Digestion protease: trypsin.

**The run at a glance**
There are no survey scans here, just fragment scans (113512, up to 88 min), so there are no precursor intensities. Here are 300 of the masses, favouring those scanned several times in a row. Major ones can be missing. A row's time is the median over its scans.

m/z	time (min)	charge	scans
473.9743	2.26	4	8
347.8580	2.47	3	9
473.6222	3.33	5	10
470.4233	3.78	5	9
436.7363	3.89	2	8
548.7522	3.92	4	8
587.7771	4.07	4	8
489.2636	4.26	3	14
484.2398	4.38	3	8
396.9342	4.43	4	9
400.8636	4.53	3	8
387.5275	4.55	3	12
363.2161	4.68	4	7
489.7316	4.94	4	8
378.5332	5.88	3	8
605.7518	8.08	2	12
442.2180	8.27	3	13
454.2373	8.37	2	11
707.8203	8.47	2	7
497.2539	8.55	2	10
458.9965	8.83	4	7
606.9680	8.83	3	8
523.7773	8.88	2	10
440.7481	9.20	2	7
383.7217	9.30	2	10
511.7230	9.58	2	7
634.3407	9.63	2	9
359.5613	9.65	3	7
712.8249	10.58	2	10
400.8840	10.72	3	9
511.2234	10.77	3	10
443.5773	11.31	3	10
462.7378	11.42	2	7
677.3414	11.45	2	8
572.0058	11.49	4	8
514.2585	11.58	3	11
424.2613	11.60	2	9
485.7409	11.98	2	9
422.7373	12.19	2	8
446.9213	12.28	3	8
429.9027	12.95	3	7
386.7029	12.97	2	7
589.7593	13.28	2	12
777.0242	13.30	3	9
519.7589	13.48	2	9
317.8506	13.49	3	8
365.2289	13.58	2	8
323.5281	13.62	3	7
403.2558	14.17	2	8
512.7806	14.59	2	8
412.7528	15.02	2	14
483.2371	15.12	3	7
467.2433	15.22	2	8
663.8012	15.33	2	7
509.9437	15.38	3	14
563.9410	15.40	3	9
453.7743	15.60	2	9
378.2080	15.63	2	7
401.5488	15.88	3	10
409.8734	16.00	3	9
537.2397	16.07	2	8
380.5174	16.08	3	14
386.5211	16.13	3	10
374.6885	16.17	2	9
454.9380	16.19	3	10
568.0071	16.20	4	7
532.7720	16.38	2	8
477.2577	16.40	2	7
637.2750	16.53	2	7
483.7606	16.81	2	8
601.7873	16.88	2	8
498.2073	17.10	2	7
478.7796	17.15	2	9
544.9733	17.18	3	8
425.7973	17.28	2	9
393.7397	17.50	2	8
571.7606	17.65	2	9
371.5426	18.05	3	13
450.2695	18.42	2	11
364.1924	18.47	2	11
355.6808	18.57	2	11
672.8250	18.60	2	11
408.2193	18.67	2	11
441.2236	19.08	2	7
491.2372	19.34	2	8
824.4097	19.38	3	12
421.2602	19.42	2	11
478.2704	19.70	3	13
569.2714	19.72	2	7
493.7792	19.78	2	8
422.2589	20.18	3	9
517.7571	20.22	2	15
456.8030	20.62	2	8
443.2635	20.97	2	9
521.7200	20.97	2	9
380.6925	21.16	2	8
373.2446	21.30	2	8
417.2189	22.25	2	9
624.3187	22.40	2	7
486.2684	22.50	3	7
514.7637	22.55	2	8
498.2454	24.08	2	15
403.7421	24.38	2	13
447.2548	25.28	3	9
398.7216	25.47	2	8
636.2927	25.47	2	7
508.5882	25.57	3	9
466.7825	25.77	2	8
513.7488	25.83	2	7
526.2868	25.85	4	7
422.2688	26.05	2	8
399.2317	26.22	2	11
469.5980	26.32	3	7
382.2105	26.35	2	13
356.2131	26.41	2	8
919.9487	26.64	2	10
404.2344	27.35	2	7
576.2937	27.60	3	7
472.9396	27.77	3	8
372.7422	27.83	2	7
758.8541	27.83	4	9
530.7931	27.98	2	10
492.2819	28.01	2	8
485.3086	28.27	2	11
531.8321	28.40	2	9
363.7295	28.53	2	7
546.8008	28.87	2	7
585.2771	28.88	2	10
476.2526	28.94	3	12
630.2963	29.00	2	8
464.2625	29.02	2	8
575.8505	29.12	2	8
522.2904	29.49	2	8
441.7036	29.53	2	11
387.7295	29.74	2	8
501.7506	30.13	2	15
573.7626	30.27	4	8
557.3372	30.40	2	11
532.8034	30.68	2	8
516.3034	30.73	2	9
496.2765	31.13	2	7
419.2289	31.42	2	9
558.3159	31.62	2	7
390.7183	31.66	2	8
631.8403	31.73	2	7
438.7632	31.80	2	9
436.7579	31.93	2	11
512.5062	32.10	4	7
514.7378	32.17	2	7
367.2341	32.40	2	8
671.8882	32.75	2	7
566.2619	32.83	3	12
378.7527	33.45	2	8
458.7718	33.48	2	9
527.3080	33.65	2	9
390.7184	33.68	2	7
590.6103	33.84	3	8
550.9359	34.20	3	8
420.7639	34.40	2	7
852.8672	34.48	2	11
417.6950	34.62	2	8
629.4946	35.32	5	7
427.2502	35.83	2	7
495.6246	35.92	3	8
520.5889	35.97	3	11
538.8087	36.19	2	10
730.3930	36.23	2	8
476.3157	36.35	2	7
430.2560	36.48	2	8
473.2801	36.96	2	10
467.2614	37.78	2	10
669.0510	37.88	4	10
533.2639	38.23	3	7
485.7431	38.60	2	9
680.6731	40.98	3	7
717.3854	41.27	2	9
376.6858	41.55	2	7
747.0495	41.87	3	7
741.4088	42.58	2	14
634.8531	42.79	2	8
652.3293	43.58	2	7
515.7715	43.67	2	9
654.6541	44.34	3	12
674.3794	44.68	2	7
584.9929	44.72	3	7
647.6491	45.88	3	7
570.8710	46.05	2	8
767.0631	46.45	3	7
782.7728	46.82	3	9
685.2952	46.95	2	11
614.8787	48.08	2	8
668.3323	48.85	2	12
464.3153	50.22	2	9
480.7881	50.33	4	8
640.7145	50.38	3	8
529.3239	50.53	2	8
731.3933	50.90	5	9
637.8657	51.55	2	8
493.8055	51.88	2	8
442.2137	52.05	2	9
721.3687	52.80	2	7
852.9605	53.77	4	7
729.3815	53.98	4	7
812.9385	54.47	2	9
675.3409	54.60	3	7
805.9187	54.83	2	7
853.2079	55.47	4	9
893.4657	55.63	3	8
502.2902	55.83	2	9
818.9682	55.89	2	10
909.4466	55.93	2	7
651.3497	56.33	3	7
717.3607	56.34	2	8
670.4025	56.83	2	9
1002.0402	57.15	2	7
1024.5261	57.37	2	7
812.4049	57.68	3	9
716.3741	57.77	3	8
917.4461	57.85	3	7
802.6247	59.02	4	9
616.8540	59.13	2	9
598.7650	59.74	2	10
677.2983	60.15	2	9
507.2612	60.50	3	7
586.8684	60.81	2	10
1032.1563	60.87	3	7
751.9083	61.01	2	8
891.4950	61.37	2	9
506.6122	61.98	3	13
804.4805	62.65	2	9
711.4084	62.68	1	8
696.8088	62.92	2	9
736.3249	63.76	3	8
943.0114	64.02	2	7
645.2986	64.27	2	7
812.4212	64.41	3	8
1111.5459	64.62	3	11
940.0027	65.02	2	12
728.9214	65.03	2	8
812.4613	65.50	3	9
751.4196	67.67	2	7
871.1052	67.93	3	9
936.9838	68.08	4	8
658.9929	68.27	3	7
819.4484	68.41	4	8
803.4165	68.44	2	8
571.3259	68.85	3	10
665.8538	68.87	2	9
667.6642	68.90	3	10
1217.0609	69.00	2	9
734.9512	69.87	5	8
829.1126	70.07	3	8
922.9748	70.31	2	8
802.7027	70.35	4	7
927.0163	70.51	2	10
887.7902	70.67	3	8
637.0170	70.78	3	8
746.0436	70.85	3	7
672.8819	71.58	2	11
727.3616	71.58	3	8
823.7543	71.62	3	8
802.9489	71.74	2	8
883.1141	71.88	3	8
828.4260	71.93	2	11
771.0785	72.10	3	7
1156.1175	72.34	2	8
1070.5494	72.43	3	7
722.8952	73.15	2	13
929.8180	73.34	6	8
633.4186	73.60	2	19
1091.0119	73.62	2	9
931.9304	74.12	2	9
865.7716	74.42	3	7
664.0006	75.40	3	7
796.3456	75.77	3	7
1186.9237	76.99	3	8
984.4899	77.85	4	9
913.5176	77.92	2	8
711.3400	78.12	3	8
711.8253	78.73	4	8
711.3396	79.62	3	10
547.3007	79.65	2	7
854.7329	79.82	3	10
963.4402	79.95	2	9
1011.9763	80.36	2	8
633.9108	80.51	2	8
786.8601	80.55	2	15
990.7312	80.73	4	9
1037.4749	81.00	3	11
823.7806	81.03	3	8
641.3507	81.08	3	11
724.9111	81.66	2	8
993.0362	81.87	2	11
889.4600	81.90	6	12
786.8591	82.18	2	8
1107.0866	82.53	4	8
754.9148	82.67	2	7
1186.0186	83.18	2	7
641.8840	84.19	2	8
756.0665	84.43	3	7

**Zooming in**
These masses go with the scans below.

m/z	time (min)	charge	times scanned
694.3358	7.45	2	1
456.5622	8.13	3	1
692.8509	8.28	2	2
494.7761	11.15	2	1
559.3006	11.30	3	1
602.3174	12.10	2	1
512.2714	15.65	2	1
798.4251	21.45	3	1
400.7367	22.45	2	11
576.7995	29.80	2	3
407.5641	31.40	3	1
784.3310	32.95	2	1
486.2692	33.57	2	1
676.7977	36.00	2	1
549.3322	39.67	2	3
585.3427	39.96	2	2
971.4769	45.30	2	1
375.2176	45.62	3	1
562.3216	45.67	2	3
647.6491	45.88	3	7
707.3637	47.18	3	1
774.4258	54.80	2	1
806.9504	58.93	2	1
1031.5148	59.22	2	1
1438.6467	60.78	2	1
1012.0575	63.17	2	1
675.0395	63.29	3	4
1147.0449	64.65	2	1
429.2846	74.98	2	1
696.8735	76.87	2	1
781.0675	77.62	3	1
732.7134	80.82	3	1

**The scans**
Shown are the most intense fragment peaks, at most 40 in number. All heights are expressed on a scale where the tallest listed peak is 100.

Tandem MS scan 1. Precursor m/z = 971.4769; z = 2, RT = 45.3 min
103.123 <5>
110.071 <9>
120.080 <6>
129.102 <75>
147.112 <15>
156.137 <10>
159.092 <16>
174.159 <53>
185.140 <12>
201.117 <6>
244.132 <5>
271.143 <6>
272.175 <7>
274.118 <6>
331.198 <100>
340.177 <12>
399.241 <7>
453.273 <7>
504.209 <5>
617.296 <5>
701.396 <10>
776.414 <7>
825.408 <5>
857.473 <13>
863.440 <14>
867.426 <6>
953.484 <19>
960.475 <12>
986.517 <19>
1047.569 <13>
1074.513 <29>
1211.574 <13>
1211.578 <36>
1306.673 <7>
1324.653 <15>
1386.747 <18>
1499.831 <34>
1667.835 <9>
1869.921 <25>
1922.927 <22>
Peak annotations: {"y6": 701.396, "y9": 960.475, "y10": 1074.513, "y11": 1211.578, "y12": 1324.653, "y15": 1667.835, "b2": 274.118, "b4": 504.209, "b5": 617.296, "b7": 867.426, "y15-H2O++": 825.408, "immonium H": 110.071, "immonium W": 159.092}
Best match: SWTELLHNSGDNADLIR via the M+1 peak [90%]

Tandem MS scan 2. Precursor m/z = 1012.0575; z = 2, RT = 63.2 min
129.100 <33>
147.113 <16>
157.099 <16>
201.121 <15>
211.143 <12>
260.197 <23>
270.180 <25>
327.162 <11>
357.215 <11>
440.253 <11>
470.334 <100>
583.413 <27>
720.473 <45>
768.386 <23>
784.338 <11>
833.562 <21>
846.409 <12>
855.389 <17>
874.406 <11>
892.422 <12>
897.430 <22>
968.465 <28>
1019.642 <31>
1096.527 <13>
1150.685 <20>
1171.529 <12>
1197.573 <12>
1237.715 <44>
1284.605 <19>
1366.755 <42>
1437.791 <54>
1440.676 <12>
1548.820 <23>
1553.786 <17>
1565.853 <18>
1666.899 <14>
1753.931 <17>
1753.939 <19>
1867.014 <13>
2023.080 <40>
Peak annotations: {"y1": 147.113, "y2": 260.197, "y4": 470.334, "y5": 583.413, "y6": 720.473, "y7": 833.562, "y8": 1019.642, "y9": 1150.685, "y10": 1237.715, "y11": 1366.755, "y12": 1437.791, "y13": 1565.853, "y14": 1666.899, "y15": 1753.931, "y16": 1867.014, "b2": 157.099, "b3": 270.180, "b4": 357.215, "b14": 1553.786, "y13-NH3": 1548.820, "b5-H2O": 440.253, "b8-H2O": 768.386, "a2": 129.100, "int(LP)": 211.143}
Best match: GVISTQAESMWIHLPIIK [99%]

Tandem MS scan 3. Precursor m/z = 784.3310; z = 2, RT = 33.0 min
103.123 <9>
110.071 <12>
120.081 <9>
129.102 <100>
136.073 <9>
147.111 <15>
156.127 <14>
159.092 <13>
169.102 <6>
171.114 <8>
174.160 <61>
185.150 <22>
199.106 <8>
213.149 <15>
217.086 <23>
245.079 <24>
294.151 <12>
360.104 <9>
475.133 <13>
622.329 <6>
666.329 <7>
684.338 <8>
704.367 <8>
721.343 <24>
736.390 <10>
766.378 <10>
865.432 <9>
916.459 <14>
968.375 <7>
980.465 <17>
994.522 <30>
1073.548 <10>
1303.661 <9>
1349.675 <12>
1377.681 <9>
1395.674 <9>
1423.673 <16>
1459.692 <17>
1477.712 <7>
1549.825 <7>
Peak annotations: {"y1": 147.111, "y2": 294.151, "y6": 736.390, "y7": 865.432, "y8": 980.465, "b2": 245.079, "b3": 360.104, "b4": 475.133, "y1-H2O": 129.102, "y8-CH4SO": 916.459, "a2": 217.086}
Best match: DEDDLDESELLM(+15.99)K [90%]

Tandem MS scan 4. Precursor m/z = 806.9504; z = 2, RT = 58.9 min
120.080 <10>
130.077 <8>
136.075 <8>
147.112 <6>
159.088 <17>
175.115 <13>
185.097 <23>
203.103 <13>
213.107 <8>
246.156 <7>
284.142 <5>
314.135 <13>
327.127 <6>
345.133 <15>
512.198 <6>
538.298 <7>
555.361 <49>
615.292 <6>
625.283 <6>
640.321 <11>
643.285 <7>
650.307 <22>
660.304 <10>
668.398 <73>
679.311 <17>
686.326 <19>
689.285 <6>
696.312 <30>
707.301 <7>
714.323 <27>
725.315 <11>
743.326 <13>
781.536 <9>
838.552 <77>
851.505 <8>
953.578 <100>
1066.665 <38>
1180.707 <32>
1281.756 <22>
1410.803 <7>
Peak annotations: {"y2": 246.156, "y5": 555.361, "y7": 781.536, "y8": 838.552, "y9": 953.578, "y10": 1066.665, "y11": 1180.707, "y12": 1281.756, "y13": 1410.803, "b2": 203.103, "b3-H2O": 314.135}
Best match: TTETNLDGILPLVAR [99%]

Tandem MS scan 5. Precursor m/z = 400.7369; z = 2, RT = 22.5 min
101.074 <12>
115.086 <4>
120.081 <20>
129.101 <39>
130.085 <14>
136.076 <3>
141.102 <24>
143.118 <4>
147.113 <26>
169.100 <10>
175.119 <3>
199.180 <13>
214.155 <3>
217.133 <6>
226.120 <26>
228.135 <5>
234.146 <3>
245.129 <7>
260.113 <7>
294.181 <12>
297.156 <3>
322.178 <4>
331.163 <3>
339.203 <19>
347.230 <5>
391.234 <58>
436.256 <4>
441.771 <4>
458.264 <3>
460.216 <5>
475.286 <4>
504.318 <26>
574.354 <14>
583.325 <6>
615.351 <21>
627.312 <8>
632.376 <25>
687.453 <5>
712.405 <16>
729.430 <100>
Peak annotations: {"y1": 147.113, "y2": 294.181, "y3": 391.234, "y4": 504.318, "y5": 632.376, "y6": 729.430, "b3": 297.156, "y1-H2O": 129.101, "y1-NH3": 130.085, "y5-NH3": 615.351, "y6-NH3": 712.405, "a2": 141.102, "int(PF-CO)": 217.133, "int(PQ)": 226.120, "int(PF)": 245.129, "int(PQL)": 339.203, "int(PQLP)": 436.256, "int(PQLPF)": 583.325, "immonium F": 120.081}
Best match: APQLPFK [99%]

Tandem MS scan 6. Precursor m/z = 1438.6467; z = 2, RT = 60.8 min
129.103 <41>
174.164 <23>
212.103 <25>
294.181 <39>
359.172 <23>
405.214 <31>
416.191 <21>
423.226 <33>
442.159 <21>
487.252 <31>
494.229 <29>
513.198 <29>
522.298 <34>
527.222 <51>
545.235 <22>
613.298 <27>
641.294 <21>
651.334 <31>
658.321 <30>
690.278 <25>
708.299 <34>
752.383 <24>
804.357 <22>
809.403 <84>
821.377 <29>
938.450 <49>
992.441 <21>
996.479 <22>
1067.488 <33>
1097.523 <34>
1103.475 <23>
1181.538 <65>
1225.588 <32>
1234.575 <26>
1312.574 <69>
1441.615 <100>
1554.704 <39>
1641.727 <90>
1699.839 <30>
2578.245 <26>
Peak annotations: {"y2": 294.181, "y3": 423.226, "y4": 522.298, "y5": 651.334, "y6": 752.383, "y7": 809.403, "y8": 938.450, "y9": 1067.488, "y10": 1181.538, "y11": 1312.574, "y12": 1441.615, "y13": 1554.704, "y14": 1641.727, "y17++": 992.441, "b6": 658.321, "b7": 821.377, "b11": 1234.575, "y1-H2O": 129.103, "y3-H2O": 405.214, "b5-NH3": 494.229, "b6-NH3": 641.294, "b7-NH3": 804.357, "b10-H2O": 1103.475, "int(PN)": 212.103, "int(PNF)": 359.172, "int(GPNF)": 416.191, "int(PNFYAD)": 708.299}
Best match: IEGPNFYADNLSIEMNEEGTEVEFK via the M+1 peak [95%]

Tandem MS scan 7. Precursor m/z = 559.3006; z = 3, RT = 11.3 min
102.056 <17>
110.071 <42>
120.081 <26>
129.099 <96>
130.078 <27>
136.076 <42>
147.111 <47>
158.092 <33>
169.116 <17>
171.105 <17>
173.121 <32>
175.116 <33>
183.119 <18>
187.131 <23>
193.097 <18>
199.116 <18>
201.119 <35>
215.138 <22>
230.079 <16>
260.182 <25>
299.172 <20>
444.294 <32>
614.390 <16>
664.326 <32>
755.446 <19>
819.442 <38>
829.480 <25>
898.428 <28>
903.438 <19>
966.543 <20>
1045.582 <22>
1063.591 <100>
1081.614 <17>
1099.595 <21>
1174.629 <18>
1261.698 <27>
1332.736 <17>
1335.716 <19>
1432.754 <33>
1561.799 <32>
Peak annotations: {"y1": 147.111, "y6": 614.390, "y8": 829.480, "y9": 966.543, "y10": 1063.591, "y12": 1261.698, "y13": 1332.736, "y15": 1561.799, "y4-NH3++": 215.138, "y10-H2O": 1045.582, "immonium H": 110.071}
Best match: IDNAPTPHNTPASVLK via the M+1 peak [99%]

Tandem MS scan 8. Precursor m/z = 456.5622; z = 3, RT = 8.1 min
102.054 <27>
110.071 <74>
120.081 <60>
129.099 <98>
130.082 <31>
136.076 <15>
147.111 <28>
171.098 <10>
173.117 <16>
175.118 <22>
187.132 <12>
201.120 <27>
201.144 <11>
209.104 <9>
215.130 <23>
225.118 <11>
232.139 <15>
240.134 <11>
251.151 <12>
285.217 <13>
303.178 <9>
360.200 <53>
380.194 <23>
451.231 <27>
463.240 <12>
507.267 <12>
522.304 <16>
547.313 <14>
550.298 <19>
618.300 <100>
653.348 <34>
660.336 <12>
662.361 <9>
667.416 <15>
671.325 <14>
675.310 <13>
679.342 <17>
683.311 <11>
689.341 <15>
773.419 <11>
Peak annotations: {"y1": 175.118, "y2": 232.139, "y3": 303.178, "y4": 360.200, "y5": 507.267, "y6": 618.300, "y7": 689.341, "b3": 380.194, "b4": 451.231, "b5": 550.298, "b6": 679.342, "a5": 522.304, "int(HA)": 209.104, "immonium E": 102.054, "immonium H": 110.071, "immonium F": 120.081}
Best match: IEHAVEAQ(-17.03)FGAGR [75%]

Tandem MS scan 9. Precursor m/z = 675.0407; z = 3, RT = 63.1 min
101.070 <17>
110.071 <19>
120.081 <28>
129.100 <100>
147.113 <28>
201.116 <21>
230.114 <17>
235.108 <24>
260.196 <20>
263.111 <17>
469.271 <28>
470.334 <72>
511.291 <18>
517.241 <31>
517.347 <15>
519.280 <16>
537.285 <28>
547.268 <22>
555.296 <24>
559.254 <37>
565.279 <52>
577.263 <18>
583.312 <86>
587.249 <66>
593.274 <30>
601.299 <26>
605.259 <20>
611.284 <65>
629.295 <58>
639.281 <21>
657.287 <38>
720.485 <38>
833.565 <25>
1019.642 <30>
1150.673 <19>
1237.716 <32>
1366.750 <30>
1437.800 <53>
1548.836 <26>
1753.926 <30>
Same neutral mass as scan 2, at another charge and at about the same time. Recurring here: scan 2's y6, y7, y8, y9, y10, y11, y12 and y15.
Peak annotations: {"y1": 147.113, "y2": 260.196, "y4": 470.334, "y6": 720.485, "y7": 833.565, "y8": 1019.642, "y9": 1150.673, "y10": 1237.716, "y11": 1366.750, "y12": 1437.800, "y15": 1753.926, "y13-NH3": 1548.836, "a2": 129.100, "immonium Q": 101.070, "immonium H": 110.071}
Best match: GVISTQAESMWIHLPIIK [99%]

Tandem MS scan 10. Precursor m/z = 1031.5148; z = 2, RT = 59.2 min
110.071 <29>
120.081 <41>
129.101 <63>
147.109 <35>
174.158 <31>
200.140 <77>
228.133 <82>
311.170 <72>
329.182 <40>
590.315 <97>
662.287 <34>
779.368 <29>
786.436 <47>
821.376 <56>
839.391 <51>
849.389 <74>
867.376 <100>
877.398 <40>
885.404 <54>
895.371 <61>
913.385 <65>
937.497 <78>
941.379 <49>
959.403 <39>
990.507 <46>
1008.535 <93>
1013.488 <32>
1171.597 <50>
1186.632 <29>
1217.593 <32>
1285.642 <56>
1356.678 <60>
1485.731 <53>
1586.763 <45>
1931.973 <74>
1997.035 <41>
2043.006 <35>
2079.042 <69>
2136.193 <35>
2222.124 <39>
Peak annotations: {"y5": 590.315, "y8": 937.497, "y9": 1008.535, "y10": 1171.597, "y11": 1285.642, "y12": 1356.678, "y13": 1485.731, "y14": 1586.763, "b2": 228.133, "b3": 329.182, "y1-H2O": 129.101, "b3-H2O": 311.170, "a2": 200.140, "immonium F": 120.081}
Best match: NLTFTEANYASFISLQDK [99%]

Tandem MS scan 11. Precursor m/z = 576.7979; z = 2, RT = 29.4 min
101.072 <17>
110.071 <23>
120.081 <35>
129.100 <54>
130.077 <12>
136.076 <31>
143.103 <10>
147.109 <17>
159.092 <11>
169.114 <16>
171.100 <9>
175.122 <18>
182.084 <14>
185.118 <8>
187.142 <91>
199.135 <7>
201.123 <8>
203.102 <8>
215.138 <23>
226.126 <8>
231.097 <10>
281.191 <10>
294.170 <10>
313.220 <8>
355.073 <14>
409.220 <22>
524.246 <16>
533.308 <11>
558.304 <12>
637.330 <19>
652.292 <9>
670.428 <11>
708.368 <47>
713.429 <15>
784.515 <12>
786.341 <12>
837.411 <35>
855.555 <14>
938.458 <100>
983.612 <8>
Peak annotations: {"y1": 175.122, "y3": 409.220, "y4": 524.246, "y5": 637.330, "y6": 708.368, "y7": 837.411, "y8": 938.458, "b2": 215.138, "a2": 187.142, "int(TE-CO)": 203.102, "int(TE)": 231.097, "immonium Y": 136.076}
Best match: TLTEALDAYR [99%]

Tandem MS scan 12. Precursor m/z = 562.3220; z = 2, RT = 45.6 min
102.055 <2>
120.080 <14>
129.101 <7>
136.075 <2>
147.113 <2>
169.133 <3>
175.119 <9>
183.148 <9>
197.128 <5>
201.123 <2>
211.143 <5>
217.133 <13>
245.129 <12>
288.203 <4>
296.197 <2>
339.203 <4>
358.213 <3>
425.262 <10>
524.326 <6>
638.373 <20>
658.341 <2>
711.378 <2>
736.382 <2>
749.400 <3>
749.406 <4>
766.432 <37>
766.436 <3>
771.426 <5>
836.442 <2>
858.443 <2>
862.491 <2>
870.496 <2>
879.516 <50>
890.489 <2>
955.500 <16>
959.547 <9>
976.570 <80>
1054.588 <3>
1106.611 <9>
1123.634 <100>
Peak annotations: {"y1": 175.119, "y2": 288.203, "y3": 425.262, "y4": 524.326, "y5": 638.373, "y6": 766.432, "y7": 879.516, "y8": 976.570, "b2": 245.129, "b3": 358.213, "b7": 836.442, "y6-NH3": 749.406, "y7-NH3": 862.491, "y8-NH3": 959.547, "a2": 217.133, "p": 1123.634, "int(PL-CO)": 183.148, "int(PL)": 211.143, "int(PLQ)": 339.203, "immonium F": 120.080}
Best match: FPLQNVHIR [99%]

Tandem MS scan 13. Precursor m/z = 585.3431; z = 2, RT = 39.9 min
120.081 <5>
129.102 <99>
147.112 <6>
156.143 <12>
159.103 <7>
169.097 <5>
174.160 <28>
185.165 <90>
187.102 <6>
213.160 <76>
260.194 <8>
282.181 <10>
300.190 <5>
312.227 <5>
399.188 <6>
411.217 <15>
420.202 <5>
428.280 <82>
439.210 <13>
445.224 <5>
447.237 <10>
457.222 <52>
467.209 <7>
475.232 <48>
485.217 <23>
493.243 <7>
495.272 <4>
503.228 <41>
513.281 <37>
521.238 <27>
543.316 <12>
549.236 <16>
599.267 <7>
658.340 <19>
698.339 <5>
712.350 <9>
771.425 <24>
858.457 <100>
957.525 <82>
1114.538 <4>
Peak annotations: {"y1": 147.112, "y2": 260.194, "y4": 428.280, "y5": 543.316, "y6": 658.340, "y7": 771.425, "y8": 858.457, "y9": 957.525, "b2": 213.160, "b3": 312.227, "y1-H2O": 129.102, "a2": 185.165, "int(PA)": 169.097, "int(PAL)": 282.181, "int(LVS)": 300.190}
Best match: VLVSLDDPALK [99%]

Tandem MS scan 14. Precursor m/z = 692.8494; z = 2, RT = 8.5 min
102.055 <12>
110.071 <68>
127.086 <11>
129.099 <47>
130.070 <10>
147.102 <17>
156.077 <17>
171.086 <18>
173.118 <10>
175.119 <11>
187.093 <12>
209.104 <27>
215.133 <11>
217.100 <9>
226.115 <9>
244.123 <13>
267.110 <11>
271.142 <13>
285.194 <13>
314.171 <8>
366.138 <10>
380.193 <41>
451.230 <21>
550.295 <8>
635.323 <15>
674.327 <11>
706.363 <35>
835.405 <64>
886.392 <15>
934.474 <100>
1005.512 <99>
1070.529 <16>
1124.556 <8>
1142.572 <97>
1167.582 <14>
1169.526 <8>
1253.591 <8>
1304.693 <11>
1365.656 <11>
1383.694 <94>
Peak annotations: {"y1": 175.119, "y6": 635.323, "y7": 706.363, "y8": 835.405, "y9": 934.474, "y10": 1005.512, "y11": 1142.572, "b3": 380.193, "b4": 451.230, "b5": 550.295, "y11-H2O": 1124.556, "y12-H2O": 1253.591, "int(HA)": 209.104, "int(EH)": 267.110, "immonium E": 102.055, "immonium H": 110.071}
Best match: IEHAVEAQFGAGR [99%]

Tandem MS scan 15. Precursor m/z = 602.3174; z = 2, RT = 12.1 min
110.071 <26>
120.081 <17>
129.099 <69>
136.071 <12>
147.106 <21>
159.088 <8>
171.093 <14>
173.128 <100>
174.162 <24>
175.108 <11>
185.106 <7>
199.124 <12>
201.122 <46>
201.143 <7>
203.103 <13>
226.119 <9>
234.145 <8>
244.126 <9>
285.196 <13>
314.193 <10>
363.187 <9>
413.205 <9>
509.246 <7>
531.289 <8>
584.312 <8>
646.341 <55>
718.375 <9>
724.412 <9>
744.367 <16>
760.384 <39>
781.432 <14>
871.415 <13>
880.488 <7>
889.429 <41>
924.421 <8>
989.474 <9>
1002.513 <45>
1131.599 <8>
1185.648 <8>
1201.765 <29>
Peak annotations: {"y2": 234.145, "y3": 363.187, "y6": 646.341, "y7": 760.384, "y8": 889.429, "y9": 1002.513, "b2": 201.122, "y8-H2O": 871.415, "a2": 173.128, "int(PSVE)": 413.205}
Best match: SIIENPSVESK via the M+1 peak [99%]

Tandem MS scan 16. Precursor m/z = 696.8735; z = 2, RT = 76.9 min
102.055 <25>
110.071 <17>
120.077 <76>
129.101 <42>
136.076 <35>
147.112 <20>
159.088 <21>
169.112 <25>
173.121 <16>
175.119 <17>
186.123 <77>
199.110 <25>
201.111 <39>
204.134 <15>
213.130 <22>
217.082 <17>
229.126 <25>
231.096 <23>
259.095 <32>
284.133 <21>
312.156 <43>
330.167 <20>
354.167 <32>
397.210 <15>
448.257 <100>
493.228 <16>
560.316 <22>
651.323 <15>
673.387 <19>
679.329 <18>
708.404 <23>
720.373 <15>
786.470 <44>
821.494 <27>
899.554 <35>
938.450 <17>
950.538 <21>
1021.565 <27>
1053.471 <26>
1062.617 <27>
Peak annotations: {"y1": 147.112, "y2": 204.134, "y4": 448.257, "y6": 708.404, "y7": 821.494, "y8": 950.538, "y9": 1021.565, "b2": 259.095, "y1-H2O": 129.101, "y2-H2O": 186.123, "b3-H2O": 354.167, "a1": 102.055, "a2": 231.096}
Best match: EEIAELFLPFGK [50%]; else EELAELFLPFGK [50%]
Mass alone cannot separate the I and L versions.

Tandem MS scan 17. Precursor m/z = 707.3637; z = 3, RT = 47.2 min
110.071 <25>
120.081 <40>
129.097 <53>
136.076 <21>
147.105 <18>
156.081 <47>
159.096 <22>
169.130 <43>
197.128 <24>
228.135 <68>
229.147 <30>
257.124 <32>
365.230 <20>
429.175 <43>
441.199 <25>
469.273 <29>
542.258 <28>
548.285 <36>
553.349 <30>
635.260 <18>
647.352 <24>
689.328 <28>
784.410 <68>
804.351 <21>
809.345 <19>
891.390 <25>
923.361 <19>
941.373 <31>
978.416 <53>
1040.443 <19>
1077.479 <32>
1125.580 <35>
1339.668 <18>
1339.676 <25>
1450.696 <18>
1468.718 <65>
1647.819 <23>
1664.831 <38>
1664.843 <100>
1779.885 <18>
Peak annotations: {"y4": 548.285, "y5": 647.352, "y6": 784.410, "y9": 1125.580, "y11": 1339.676, "y12": 1468.718, "y14": 1664.843, "b3": 228.135, "y12-H2O": 1450.696, "y14-NH3": 1647.819, "int(DPVE)": 441.199, "immonium H": 110.071}
Best match: AGVLDPVEDVNNIHVSQWK [99%]

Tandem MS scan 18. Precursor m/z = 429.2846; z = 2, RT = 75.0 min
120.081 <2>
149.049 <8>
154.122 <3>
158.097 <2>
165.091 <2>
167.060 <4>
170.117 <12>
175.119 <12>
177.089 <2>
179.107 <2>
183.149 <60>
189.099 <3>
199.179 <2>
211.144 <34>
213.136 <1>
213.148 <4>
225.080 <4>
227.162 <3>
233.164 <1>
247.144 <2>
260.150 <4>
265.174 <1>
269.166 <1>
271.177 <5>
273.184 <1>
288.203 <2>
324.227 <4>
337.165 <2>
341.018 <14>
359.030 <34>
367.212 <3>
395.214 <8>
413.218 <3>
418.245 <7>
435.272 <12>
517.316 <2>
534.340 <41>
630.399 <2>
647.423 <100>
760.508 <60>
Peak annotations: {"y1": 175.119, "y2": 288.203, "y3": 435.272, "y4": 534.340, "y5": 647.423, "y6": 760.508, "b2": 211.144, "b3": 324.227, "y2-NH3": 271.177, "y3-NH3": 418.245, "y4-NH3": 517.316, "y5-NH3": 630.399, "a2": 183.149, "int(VF)": 247.144, "immonium F": 120.081}
Best match: PLIVFLR [99%]

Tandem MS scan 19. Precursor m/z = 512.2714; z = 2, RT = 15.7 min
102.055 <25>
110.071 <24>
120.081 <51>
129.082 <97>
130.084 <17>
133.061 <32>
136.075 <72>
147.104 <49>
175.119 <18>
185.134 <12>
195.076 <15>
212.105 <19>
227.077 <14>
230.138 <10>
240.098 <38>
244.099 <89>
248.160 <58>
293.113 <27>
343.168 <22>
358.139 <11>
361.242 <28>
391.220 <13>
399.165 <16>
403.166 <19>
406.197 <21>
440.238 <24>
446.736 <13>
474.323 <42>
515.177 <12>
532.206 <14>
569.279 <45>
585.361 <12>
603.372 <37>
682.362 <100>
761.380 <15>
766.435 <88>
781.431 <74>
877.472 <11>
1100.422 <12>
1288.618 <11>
Peak annotations: {"y2": 248.160, "y3": 361.242, "y4": 474.323, "y5": 603.372, "y6": 766.435, "y5-H2O": 585.361, "y7-NH3": 877.472, "b2-H2O": 240.098, "b3-H2O": 403.166, "b4-H2O": 532.206, "a1": 102.055, "int(YEL)": 406.197, "immonium Y": 136.075}
Best match: EQYELITK [99%]

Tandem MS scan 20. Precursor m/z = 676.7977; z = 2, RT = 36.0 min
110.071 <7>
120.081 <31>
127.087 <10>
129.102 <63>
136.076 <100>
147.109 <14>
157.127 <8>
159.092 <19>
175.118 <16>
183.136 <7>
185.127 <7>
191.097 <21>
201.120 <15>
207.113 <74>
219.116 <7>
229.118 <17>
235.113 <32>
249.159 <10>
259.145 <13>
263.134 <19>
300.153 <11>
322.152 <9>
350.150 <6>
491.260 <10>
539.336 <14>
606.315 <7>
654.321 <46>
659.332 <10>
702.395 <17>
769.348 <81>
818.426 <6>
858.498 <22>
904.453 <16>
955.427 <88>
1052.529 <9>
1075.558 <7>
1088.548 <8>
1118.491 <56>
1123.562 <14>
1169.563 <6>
Peak annotations: {"y1": 175.118, "y4": 491.260, "y5": 654.321, "y6": 769.348, "y7": 955.427, "y8": 1118.491, "a2": 207.113, "int(YW)": 350.150, "immonium F": 120.081, "immonium Y": 136.076, "immonium W": 159.092}
Best match: SFYWDYNTTR [99%]

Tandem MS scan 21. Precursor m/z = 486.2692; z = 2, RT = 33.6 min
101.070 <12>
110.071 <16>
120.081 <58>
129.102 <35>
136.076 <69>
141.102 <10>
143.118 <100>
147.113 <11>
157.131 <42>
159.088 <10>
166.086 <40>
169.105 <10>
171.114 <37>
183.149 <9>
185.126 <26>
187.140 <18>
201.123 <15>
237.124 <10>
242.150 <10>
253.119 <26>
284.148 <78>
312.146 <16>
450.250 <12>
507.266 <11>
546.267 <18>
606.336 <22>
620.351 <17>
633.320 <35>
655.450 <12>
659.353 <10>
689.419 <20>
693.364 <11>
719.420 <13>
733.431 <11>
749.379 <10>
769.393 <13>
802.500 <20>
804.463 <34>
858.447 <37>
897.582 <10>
Peak annotations: {"y1": 166.086, "y2": 253.119, "y5": 546.267, "y6": 659.353, "y8": 858.447, "b2": 185.126, "b6": 620.351, "b7": 719.420, "y7-H2O": 769.393, "a2": 157.131, "immonium Q": 101.070, "immonium H": 110.071, "immonium F": 120.081}
Best match: IAQLHGVSF [99%]

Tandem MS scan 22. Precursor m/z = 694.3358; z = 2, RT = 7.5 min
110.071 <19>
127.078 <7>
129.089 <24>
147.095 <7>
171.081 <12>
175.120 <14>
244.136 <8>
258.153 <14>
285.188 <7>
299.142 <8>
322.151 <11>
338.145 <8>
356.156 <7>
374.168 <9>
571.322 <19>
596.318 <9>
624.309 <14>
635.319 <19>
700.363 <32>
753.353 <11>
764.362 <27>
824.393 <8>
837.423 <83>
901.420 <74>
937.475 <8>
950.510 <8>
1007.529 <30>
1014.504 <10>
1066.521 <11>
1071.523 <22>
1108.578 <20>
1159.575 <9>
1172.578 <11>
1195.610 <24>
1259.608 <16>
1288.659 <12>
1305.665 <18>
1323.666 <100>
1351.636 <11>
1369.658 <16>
Peak annotations: {"y1": 175.120, "y2": 322.151, "y5": 635.319, "y6": 764.362, "y7": 901.420, "y8": 1014.504, "y9": 1071.523, "y10": 1172.578, "y11": 1259.608, "b5": 374.168, "b7": 624.309, "b8": 753.353, "b9": 824.393, "b10": 937.475, "b11": 1066.521, "y5-CH4SO": 571.322, "y6-CH4SO": 700.363, "y7-CH4SO": 837.423, "y8-CH4SO": 950.510, "y9-CH4SO": 1007.529, "y10-CH4SO": 1108.578, "y11-CH4SO": 1195.610, "b5-H2O": 356.156, "a7": 596.318, "int(HEA)": 338.145, "immonium H": 110.071}
Best match: GASTGIHEALEM(+15.99)R [99%]

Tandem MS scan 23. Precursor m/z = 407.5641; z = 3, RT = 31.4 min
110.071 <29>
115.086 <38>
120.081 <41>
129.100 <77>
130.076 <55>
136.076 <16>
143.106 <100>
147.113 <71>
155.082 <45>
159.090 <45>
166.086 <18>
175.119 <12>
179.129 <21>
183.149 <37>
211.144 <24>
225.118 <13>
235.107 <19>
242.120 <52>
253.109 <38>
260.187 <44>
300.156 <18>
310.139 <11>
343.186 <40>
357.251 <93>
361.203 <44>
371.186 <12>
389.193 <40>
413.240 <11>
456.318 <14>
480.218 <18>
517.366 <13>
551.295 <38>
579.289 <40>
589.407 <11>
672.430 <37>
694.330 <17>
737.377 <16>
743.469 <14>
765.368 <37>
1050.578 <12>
Peak annotations: {"y1": 147.113, "y3": 357.251, "y3++": 179.129, "y4": 456.318, "y9": 1050.578, "b5": 480.218, "b6": 579.289, "b7": 765.368, "a6": 551.295, "a7": 737.377, "immonium H": 110.071, "immonium W": 159.090}
Best match: GIDHGVWVPLK [99%]

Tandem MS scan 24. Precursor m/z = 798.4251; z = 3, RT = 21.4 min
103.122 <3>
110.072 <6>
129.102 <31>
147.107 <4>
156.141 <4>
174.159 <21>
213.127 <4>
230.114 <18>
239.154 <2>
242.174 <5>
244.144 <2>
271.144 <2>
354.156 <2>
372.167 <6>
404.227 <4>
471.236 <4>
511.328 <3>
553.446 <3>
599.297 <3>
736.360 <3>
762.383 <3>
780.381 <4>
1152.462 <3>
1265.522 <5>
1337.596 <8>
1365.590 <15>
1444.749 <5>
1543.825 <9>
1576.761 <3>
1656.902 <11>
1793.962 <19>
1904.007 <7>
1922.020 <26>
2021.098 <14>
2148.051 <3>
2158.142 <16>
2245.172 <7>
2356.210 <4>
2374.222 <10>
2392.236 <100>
Peak annotations: {"y3": 404.227, "y13": 1444.749, "y14": 1543.825, "y15": 1656.902, "y16": 1793.962, "y17": 1922.020, "y18": 2021.098, "y19": 2158.142, "y20": 2245.172, "b3": 372.167, "b4": 471.236, "b5": 599.297, "b6": 736.360, "y17-H2O": 1904.007, "b3-H2O": 354.156, "p": 2392.236, "immonium H": 110.072}
Best match: FSHVQHLVSQVSGTLRPDQTR via the M+1 peak [90%]

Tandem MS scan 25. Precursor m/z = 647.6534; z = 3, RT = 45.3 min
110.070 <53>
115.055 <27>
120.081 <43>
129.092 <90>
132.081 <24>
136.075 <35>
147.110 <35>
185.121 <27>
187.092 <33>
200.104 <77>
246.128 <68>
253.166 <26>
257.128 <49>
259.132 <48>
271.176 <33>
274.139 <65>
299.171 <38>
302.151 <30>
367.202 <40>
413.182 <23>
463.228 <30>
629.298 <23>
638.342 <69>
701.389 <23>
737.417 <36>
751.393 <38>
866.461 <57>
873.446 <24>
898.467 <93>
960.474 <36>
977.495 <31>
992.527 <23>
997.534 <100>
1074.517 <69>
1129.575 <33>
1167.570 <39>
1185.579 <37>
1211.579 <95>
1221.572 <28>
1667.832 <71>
Peak annotations: {"y6": 701.389, "y8": 873.446, "y9": 960.474, "y10": 1074.517, "y11": 1211.579, "y15": 1667.832, "y2-NH3": 271.176, "a2": 246.128, "immonium H": 110.070}
Best match: SWTELLHNSGDNADLIR [90%]

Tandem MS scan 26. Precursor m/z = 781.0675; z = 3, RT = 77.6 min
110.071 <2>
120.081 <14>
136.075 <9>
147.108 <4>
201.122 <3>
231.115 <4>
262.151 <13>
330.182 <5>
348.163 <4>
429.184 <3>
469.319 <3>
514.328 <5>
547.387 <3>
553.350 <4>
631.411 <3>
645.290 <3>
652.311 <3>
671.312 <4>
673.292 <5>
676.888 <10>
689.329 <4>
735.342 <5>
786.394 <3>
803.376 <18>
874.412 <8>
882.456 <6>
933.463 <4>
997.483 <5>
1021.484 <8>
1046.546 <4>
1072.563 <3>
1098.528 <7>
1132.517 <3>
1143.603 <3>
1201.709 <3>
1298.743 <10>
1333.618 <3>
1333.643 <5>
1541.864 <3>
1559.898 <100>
Peak annotations: {"y7": 803.376, "y8": 874.412, "y9": 1021.484, "y12": 1333.618, "y19++": 1046.546, "y10-NH3": 1132.517, "b2-H2O": 231.115, "b3-H2O": 330.182, "immonium F": 120.081}
Best match: FTVVSIFVNPSQFAPSEDLDK via the M+1 peak [90%]

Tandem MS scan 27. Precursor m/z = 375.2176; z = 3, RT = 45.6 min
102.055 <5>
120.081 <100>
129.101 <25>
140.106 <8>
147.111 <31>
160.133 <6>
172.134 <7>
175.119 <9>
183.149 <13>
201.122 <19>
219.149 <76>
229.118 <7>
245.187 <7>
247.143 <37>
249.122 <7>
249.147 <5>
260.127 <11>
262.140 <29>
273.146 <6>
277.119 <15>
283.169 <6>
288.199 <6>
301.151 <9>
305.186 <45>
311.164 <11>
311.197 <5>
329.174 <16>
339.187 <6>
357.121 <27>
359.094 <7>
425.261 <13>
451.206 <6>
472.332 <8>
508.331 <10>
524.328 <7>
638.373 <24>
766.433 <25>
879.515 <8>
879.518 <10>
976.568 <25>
The same neutral mass as scan 12, in a different charge state and at about the same time. Shared peaks include that scan's y1, y2, y3, y4, y5, y6, y7 and y8.
Peak annotations: {"y1": 175.119, "y2": 288.199, "y3": 425.261, "y4": 524.328, "y5": 638.373, "y6": 766.433, "y7": 879.515, "y8": 976.568, "immonium F": 120.081}
Best match: FPLQNVHIR [99%]

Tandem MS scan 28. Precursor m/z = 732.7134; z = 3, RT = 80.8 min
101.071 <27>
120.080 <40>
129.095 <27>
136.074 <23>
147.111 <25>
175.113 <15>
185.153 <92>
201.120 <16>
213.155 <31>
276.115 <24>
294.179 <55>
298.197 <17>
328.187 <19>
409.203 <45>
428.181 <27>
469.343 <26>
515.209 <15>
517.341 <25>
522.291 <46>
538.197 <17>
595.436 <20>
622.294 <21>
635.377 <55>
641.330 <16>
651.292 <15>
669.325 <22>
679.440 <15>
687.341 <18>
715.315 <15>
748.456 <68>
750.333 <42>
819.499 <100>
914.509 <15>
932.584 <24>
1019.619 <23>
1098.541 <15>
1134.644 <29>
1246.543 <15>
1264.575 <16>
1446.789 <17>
Peak annotations: {"y1": 147.111, "y2": 294.179, "y3": 409.203, "y4": 522.291, "y5": 635.377, "y6": 748.456, "y7": 819.499, "y8": 932.584, "y9": 1019.619, "y10": 1134.644, "y13": 1446.789, "b3": 328.187, "b5": 622.294, "b11": 1264.575, "b11-H2O": 1246.543, "int(PSQD)": 428.181, "int(PSQDS)": 515.209, "int(DFM(+15.99)Q)": 538.197, "immonium Q": 101.071, "immonium F": 120.080}
Best match: VIDFM(+15.99)QPSQDSLALLIDFK [99%]

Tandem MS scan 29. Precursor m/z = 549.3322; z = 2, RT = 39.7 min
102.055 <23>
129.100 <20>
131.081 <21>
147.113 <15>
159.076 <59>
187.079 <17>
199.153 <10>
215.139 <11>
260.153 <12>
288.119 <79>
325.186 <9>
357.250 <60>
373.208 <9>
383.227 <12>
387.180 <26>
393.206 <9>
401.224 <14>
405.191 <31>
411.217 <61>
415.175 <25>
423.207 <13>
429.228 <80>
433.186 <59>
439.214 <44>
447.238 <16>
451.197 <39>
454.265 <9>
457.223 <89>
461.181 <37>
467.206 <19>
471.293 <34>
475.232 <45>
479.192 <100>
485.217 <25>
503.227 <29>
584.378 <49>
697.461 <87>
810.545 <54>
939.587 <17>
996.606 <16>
Peak annotations: {"y1": 147.113, "y3": 357.250, "y4": 471.293, "y5": 584.378, "y6": 697.461, "y7": 810.545, "y8": 939.587, "y9": 996.606, "b2": 159.076, "b3": 288.119, "y4-NH3": 454.265, "a2": 131.081, "int(INP)": 325.186, "immonium E": 102.055}
Best match: TGEIIINPLK [99%]

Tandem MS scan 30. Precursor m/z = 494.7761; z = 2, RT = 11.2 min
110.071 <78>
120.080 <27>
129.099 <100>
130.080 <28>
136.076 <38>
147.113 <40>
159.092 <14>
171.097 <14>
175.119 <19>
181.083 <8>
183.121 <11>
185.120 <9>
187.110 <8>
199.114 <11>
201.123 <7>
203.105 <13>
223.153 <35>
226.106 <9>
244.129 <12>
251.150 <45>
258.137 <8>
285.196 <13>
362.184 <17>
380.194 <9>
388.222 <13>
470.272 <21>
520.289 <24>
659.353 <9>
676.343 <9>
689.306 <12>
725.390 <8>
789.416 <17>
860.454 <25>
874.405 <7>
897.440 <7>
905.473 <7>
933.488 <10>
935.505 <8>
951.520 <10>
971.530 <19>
Peak annotations: {"y1": 147.113, "y5": 676.343, "y6": 789.416, "y7": 860.454, "immonium W": 159.092}
Best match: KAIN(+0.98)EWVK [75%]

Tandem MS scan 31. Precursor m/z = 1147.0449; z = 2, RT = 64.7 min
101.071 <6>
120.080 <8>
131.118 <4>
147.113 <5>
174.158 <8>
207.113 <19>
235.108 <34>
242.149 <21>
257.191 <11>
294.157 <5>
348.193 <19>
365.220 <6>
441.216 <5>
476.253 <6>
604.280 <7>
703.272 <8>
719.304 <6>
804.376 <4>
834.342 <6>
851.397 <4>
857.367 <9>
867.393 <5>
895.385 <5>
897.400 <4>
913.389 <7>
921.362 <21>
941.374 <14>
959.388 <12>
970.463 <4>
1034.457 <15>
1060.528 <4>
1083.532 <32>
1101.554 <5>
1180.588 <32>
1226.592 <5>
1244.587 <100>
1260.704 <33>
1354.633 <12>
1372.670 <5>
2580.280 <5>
Peak annotations: {"y1": 147.113, "y3": 441.216, "y4": 604.280, "y5": 719.304, "y6": 834.342, "y7": 921.362, "y8": 1034.457, "y10": 1244.587, "y11": 1372.670, "y7-CH4SO": 857.367, "y9-CH4SO": 1083.532, "y10-CH4SO": 1180.588, "y10-H2O": 1226.592, "y11-H2O": 1354.633, "y14-H2O++": 851.397, "int(SFL)": 348.193, "int(SFLQ)": 476.253, "immonium Q": 101.071, "immonium F": 120.080}
Best match: GDWSKSFLQPLLSDDYFM(+15.99)K [99%]

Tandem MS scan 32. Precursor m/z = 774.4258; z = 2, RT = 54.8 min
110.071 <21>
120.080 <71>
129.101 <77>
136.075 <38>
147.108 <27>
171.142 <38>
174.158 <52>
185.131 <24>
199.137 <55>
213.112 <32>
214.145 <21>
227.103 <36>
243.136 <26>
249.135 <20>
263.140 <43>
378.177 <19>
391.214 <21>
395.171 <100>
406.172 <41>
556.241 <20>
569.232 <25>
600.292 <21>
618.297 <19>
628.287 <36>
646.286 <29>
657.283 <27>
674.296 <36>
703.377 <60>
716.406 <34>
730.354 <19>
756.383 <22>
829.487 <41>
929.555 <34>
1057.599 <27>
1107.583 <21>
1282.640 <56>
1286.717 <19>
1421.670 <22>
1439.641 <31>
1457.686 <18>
Peak annotations: {"y2": 263.140, "y10": 1107.583, "immonium F": 120.080}
Best match: VVIEFSSPNIAKPF [55%]

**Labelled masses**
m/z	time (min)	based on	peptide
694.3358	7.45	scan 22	GASTGIHEALEM(+15.99)R
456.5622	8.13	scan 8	IEHAVEAQ(-17.03)FGAGR (uncertain)
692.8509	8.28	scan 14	IEHAVEAQFGAGR
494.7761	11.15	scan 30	KAIN(+0.98)EWVK (uncertain)
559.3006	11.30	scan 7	IDNAPTPHNTPASVLK via the M+1 peak
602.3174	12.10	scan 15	SIIENPSVESK via the M+1 peak
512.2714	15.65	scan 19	EQYELITK
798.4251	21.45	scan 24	FSHVQHLVSQVSGTLRPDQTR via the M+1 peak
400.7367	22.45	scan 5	APQLPFK
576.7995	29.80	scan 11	TLTEALDAYR
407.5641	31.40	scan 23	GIDHGVWVPLK
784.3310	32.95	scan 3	DEDDLDESELLM(+15.99)K
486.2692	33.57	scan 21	IAQLHGVSF
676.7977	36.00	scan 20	SFYWDYNTTR
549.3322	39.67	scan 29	TGEIIINPLK
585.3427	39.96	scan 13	VLVSLDDPALK
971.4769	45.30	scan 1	SWTELLHNSGDNADLIR via the M+1 peak
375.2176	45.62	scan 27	FPLQNVHIR
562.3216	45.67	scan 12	FPLQNVHIR
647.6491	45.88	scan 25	SWTELLHNSGDNADLIR
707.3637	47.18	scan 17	AGVLDPVEDVNNIHVSQWK
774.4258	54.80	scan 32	VVIEFSSPNIAKPF (uncertain)
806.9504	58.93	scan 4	TTETNLDGILPLVAR
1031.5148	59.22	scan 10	NLTFTEANYASFISLQDK
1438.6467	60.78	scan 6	IEGPNFYADNLSIEMNEEGTEVEFK via the M+1 peak
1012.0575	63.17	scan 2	GVISTQAESMWIHLPIIK
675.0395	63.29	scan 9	GVISTQAESMWIHLPIIK
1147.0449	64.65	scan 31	GDWSKSFLQPLLSDDYFM(+15.99)K
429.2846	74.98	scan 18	PLIVFLR
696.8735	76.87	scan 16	EEIAELFLPFGK (I or L uncertain)
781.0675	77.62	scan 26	FTVVSIFVNPSQFAPSEDLDK via the M+1 peak
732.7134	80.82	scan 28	VIDFM(+15.99)QPSQDSLALLIDFK